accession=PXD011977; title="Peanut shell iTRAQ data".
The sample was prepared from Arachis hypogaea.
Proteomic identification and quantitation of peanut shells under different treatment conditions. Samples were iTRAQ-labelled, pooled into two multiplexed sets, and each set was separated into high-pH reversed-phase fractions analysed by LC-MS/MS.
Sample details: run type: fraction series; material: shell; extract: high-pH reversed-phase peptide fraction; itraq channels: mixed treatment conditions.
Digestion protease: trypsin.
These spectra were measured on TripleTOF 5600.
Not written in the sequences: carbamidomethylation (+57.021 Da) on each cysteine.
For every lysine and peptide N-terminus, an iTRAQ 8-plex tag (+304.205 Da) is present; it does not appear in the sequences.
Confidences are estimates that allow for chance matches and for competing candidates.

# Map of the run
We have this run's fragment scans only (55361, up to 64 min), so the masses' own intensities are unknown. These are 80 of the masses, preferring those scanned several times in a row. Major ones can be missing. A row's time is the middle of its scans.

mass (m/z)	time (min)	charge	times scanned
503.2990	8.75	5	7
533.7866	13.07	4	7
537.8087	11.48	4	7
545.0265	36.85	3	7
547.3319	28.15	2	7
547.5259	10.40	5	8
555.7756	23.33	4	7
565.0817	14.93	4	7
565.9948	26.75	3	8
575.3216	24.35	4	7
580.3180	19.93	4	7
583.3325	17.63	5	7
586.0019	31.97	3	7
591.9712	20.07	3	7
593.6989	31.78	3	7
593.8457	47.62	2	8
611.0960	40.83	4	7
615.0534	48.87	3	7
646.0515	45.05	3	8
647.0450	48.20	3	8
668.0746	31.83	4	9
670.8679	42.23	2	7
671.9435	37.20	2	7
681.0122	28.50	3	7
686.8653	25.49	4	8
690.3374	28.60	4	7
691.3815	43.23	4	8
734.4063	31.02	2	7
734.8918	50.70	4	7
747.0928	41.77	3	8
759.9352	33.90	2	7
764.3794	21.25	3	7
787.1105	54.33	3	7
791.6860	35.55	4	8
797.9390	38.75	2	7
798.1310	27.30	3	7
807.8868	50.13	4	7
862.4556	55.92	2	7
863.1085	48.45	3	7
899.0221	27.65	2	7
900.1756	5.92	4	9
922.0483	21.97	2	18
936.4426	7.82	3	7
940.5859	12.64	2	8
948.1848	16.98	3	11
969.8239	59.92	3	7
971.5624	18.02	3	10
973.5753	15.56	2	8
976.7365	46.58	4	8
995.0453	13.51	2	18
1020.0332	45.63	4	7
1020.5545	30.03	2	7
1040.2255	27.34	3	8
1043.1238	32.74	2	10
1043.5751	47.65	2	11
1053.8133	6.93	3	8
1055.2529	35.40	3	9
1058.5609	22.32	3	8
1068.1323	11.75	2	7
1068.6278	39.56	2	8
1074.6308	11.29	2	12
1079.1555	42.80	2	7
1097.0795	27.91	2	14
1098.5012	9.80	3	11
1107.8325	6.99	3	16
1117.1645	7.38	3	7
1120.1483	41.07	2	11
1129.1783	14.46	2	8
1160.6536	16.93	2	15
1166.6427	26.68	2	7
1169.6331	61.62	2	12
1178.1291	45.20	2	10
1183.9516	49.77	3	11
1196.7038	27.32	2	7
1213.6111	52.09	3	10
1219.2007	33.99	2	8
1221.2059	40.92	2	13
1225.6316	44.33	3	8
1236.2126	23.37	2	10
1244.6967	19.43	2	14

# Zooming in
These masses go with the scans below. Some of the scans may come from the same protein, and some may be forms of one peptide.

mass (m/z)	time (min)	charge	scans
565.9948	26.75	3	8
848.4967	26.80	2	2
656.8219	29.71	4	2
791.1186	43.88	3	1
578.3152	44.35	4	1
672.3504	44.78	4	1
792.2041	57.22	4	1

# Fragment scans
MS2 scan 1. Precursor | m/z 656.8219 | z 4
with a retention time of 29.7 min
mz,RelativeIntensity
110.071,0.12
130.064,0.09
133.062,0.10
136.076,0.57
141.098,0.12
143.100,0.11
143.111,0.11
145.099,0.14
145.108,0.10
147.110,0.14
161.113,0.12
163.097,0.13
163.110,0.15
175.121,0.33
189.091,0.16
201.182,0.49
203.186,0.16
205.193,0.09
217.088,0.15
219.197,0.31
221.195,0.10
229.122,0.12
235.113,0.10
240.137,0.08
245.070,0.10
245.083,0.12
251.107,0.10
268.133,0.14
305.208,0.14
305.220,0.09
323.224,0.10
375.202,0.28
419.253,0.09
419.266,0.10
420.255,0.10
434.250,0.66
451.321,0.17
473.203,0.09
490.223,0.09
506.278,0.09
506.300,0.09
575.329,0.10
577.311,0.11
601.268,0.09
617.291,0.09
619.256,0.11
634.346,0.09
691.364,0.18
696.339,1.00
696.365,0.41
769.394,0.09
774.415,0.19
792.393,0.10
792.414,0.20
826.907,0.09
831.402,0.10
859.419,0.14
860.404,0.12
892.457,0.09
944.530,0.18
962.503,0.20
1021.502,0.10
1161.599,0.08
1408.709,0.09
Matched peaks: {"imm(Y)": 136.076, "y1": 175.121, "y3": 375.202, "b1": 434.250, "y4-NH3": 473.203, "y4": 490.223, "y5-H2O": 601.268, "y5": 619.256, "b3": 696.339, "y10 2+": 769.394, "y11 2+": 826.907, "b4": 859.419, "y9": 1408.709}
Proposed sequence: EFDYLDEVEEKEDAER (secure)
Source protein: Import inner membrane translocase subunit (Ahy_A10g048863, A0A445B616)

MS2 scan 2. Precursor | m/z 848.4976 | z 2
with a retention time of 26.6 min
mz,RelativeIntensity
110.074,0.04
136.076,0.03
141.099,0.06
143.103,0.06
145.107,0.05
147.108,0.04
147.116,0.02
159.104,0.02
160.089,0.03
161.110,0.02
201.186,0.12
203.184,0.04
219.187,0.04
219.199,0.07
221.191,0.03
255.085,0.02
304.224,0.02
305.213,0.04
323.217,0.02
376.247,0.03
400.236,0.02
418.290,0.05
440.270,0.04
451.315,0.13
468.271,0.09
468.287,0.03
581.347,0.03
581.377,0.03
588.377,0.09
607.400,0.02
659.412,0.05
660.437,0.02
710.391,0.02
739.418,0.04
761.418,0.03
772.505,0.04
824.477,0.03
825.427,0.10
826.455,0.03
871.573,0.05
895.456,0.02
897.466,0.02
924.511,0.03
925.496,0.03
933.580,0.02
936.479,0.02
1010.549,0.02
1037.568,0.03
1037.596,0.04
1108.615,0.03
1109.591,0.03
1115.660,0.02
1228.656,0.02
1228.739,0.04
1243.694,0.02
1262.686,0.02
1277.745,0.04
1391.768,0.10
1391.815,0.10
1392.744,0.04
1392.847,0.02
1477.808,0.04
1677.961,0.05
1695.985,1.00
Matched peaks: {"imm(H)": 110.074, "imm(Y)": 136.076, "tag ion": 305.213, "y1": 451.315, "b1": 468.271, "y2": 588.377, "y3": 659.412, "b3": 710.391, "y4": 772.505, "b4": 825.427, "y5": 871.573, "b5": 924.511, "b6": 1037.596, "b7": 1108.615, "y8": 1228.739, "parent": 1695.985}
Proposed sequence: YLEDVLAHK (secure)
Source protein: 60S ribosomal protein L17 (Ahy_B03g066583, A0A445A4B5)

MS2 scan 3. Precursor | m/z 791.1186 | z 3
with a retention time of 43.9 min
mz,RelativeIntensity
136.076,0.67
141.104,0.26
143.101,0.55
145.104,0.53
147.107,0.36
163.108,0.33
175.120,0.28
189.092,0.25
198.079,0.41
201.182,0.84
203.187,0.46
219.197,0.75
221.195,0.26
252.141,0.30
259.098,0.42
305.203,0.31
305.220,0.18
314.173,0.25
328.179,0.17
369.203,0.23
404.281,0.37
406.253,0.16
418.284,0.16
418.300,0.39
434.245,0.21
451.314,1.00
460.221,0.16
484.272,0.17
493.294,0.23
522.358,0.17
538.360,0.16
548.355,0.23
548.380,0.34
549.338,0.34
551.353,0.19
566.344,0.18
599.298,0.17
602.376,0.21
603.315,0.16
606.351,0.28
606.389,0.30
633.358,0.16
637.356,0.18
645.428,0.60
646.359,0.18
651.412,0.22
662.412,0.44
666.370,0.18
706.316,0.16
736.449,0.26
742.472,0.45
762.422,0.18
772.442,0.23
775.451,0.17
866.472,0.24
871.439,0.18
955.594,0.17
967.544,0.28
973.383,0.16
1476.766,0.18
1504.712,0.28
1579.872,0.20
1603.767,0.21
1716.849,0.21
Matched peaks: {"imm(Y)": 136.076, "b1": 406.253, "y1": 451.314, "b2": 493.294, "y2": 548.380, "y3": 645.428, "y4": 742.472, "b5-H2O": 772.442}
Proposed sequence: TSLPSFQSLLSYPPPK picked at isotope +1 (uncertain)
Source protein: Nuclear pore complex protein NUP205 (Ahy_A08g040763, A0A445C0L4), if the peptide is right

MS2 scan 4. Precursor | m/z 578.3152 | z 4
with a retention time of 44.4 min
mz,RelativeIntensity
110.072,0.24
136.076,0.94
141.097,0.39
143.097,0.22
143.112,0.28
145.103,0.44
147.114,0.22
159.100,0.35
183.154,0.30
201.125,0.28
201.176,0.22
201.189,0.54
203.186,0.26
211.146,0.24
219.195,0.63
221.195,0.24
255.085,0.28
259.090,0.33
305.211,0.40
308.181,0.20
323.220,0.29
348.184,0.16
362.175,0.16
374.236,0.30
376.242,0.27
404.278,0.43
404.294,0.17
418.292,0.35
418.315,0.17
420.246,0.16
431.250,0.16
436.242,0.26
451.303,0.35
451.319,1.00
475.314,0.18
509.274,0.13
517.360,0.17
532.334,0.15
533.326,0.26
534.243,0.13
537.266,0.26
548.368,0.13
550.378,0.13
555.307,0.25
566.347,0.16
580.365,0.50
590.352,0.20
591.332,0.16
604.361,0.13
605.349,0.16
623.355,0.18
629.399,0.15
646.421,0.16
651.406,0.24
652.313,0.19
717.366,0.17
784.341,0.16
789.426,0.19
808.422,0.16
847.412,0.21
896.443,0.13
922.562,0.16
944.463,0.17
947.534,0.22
Matched peaks: {"imm(Y)": 136.076, "tag ion": 305.211, "y3 2+": 323.220, "b1": 418.292, "y1": 451.319, "b2": 533.326, "y2": 548.368, "y7 2+": 591.332, "y10-NH3 2+": 717.366}
Proposed sequence: IDITLPDGYPFEPPK (probable)
Source protein: E2 ubiquitin-conjugating enzyme (Ahy_A08g041189, A0A445C1Y5)

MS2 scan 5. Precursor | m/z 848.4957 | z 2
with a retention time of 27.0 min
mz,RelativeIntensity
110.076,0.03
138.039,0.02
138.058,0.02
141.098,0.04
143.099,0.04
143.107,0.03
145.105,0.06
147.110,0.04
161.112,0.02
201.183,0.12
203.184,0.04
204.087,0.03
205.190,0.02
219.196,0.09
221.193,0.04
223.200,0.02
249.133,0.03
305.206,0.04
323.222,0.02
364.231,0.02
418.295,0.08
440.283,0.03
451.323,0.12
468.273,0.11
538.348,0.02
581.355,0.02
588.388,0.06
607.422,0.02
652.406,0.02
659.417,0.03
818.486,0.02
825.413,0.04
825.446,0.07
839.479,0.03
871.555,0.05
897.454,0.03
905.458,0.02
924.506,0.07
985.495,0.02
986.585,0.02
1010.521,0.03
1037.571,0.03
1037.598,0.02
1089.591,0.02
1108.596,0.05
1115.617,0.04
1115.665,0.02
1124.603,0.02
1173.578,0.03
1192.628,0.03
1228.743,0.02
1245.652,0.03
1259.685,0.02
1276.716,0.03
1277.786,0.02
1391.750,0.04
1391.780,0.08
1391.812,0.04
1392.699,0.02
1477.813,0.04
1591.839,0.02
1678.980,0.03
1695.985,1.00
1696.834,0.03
Same precursor as scan 2 and at about the same time. The peaks in common include scan 2's b1, b4, b5, y1, y2, y3, y5 and y8.
Matched peaks: {"a1": 440.283, "y1": 451.323, "b1": 468.273, "b2": 581.355, "y2": 588.388, "y3": 659.417, "b4": 825.446, "parent-H2O 2+": 839.479, "y5": 871.555, "b5": 924.506, "y6": 986.585, "b6": 1037.571, "y7": 1115.617, "y8": 1228.743, "parent": 1695.985}
Proposed sequence: YLEDVLAHK (secure)
Source protein: 60S ribosomal protein L17 (Ahy_B03g066583, A0A445A4B5)

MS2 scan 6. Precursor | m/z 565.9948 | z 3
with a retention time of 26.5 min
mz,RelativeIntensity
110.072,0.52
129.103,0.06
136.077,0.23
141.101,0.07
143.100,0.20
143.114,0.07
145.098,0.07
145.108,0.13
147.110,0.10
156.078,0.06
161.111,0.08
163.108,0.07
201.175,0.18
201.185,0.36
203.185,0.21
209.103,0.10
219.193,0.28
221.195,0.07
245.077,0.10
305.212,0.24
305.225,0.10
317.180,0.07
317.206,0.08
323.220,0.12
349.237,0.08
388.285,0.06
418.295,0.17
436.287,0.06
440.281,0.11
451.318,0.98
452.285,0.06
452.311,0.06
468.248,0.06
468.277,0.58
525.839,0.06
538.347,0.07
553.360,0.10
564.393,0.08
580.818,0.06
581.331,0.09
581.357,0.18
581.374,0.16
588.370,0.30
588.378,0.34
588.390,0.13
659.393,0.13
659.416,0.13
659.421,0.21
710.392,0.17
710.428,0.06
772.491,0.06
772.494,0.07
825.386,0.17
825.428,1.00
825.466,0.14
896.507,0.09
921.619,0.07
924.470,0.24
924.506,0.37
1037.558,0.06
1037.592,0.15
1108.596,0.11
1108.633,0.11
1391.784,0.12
Same neutral mass as scan 5, in a different charge state. Recurring here: that scan's b1, b2, b4, b5, b6, y1, y2 and y3.
Matched peaks: {"imm(H)": 110.072, "imm(Y)": 136.077, "internal AH": 209.103, "internal ED": 245.077, "tag ion": 305.212, "y5 2+": 436.287, "a1": 440.281, "y1": 451.318, "b1": 468.277, "a2": 553.360, "b2": 581.357, "y2": 588.378, "y3": 659.416, "b3": 710.392, "y4": 772.494, "b4": 825.428, "a5": 896.507, "b5": 924.506, "b6": 1037.592, "b7": 1108.633}
Proposed sequence: YLEDVLAHK (secure)
Source protein: 60S ribosomal protein L17 (Ahy_B03g066583, A0A445A4B5)

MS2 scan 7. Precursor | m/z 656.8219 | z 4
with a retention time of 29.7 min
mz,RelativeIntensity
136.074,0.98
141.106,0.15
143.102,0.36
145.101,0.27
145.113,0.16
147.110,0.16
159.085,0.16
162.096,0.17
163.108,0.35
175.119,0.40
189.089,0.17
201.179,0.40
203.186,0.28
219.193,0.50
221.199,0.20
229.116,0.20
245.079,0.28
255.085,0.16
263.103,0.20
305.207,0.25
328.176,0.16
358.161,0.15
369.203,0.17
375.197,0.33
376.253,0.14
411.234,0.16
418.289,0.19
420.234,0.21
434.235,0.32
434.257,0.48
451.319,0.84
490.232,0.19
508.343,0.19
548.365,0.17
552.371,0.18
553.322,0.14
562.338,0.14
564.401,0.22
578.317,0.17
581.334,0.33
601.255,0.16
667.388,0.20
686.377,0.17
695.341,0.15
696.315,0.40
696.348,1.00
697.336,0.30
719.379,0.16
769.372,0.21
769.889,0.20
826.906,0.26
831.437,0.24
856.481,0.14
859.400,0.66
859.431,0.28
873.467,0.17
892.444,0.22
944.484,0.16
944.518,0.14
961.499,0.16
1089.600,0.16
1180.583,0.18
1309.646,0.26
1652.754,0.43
Same precursor as scan 1 and at about the same time. Shared peaks include that scan's b1, b3, b4, y1, y3, y4 and y11 2+.
Matched peaks: {"imm(Y)": 136.074, "y1": 175.119, "internal LDE": 358.161, "y3": 375.197, "b1": 434.257, "y4": 490.232, "a2": 553.322, "b2": 581.334, "y5-H2O": 601.255, "b3": 696.348, "y10 2+": 769.372, "y11 2+": 826.906, "b4": 859.400, "y8": 1309.646}
Proposed sequence: EFDYLDEVEEKEDAER (secure)
Source protein: Import inner membrane translocase subunit (Ahy_A10g048863, A0A445B616)

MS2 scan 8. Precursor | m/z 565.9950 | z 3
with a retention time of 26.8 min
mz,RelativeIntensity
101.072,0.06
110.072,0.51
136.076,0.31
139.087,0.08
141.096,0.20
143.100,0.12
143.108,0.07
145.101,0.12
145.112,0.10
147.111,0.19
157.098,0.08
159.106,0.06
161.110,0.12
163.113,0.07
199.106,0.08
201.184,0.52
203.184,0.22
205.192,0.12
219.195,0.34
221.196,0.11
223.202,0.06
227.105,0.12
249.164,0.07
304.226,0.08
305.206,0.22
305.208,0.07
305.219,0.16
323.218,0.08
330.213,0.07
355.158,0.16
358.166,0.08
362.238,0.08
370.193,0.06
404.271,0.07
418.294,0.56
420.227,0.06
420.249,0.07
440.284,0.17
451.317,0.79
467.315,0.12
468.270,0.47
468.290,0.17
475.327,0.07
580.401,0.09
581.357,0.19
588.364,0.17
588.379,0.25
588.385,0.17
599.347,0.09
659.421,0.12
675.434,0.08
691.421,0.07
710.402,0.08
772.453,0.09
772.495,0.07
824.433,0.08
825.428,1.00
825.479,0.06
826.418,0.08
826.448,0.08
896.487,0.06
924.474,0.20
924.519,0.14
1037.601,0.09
The same precursor as scan 6 and at about the same time. The peaks in common include that scan's b2, b3, b4, b6, y1, y2, y3 and y4.
Matched peaks: {"imm(H)": 110.072, "imm(Y)": 136.076, "y3 2+": 330.213, "a1": 440.284, "y1": 451.317, "b1": 468.270, "b2": 581.357, "y2": 588.379, "y3": 659.421, "b3": 710.402, "y4": 772.495, "b4": 825.428, "b6": 1037.601}
Proposed sequence: YLEDVLAHK (secure)
Source protein: 60S ribosomal protein L17 (Ahy_B03g066583, A0A445A4B5)

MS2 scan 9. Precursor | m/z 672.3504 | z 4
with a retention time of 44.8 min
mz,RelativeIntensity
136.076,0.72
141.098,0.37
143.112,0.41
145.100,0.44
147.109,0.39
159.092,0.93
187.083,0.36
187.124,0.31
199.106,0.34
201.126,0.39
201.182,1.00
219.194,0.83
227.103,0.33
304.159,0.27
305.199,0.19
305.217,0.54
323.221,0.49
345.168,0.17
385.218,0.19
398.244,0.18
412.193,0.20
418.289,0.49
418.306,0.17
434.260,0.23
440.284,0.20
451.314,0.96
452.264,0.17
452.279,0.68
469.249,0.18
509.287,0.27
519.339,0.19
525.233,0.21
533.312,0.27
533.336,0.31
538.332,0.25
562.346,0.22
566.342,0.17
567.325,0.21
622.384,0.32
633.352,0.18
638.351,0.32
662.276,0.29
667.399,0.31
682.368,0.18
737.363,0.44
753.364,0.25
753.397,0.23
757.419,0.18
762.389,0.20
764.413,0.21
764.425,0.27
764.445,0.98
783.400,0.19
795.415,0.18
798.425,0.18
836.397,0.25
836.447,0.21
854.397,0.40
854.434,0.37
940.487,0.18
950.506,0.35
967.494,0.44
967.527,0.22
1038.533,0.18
Matched peaks: {"imm(W)": 159.092, "y1": 451.314, "b1": 452.279, "b3": 638.351, "y3": 667.399, "b4": 753.364, "y4": 764.445, "y12-NH3 2+": 795.415, "b5-H2O": 836.397, "b5": 854.434, "y5": 950.506, "b6": 967.494, "y15 2+": 967.527}
Proposed sequence: FGEN[Deamidated]TIIGNIDTGVWPESK (secure)
Source protein: a variant or close relative of non-specific serine/threonine protein kinase (Ahy_B04g073476, A0A444ZQI3)

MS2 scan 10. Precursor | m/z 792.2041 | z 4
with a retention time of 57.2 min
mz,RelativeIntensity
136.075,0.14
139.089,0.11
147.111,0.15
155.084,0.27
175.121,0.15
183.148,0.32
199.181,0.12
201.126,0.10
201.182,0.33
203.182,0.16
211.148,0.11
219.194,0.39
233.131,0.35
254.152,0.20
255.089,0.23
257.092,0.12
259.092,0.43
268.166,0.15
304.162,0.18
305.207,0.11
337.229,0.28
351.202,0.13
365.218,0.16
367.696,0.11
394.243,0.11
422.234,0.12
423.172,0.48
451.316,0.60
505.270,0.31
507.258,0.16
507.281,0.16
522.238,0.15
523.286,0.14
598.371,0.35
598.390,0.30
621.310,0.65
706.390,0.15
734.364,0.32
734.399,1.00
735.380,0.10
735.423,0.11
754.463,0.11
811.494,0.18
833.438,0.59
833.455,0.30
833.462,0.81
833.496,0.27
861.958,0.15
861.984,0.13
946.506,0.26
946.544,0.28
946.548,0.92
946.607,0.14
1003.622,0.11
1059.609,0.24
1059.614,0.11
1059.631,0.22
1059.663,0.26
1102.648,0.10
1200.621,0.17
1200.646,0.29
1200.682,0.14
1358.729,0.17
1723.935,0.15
Matched peaks: {"imm(Y)": 136.075, "internal IPG": 268.166, "internal GVF": 304.162, "internal IPGP": 365.218, "y1": 451.316, "b2": 507.281, "internal PGPIGT": 523.286, "y2": 598.390, "b3": 621.310, "b4": 734.399, "y4": 754.463, "y5": 811.494, "b5": 833.462, "y14 2+": 861.984, "b6": 946.548, "b7": 1059.631, "y8": 1200.646, "y10": 1358.729}
Proposed sequence: SDNLVLLLGTIPGPIGTPYEGGVFK (secure)
Source protein: E2 ubiquitin-conjugating enzyme (Ahy_A08g041189, A0A445C1Y5)

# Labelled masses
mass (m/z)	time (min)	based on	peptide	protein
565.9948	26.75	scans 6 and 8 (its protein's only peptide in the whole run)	YLEDVLAHK	60S ribosomal protein L17 (A0A445A4B5) (rests on one peptide)
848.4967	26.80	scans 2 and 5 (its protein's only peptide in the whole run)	YLEDVLAHK	60S ribosomal protein L17 (A0A445A4B5) (rests on one peptide)
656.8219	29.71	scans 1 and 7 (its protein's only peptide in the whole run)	EFDYLDEVEEKEDAER	Import inner membrane translocase subunit (A0A445B616) (rests on one peptide)
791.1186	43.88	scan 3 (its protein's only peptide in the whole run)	TSLPSFQSLLSYPPPK picked at isotope +1 (uncertain)	Nuclear pore complex protein NUP205 (A0A445C0L4), if the peptide is right (rests on one peptide)
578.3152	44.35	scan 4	IDITLPDGYPFEPPK	E2 ubiquitin-conjugating enzyme (A0A445C1Y5)
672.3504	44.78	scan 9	FGEN[Deamidated]TIIGNIDTGVWPESK	a variant or close relative of non-specific serine/threonine protein kinase (A0A444ZQI3)
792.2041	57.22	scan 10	SDNLVLLLGTIPGPIGTPYEGGVFK	E2 ubiquitin-conjugating enzyme (A0A445C1Y5)

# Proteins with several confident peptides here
- Scans 4 and 10: 2 peptides of E2 ubiquitin-conjugating enzyme (Ahy_A08g041189, A0A445C1Y5). These scans cover residues 29-68 of its 208 residues.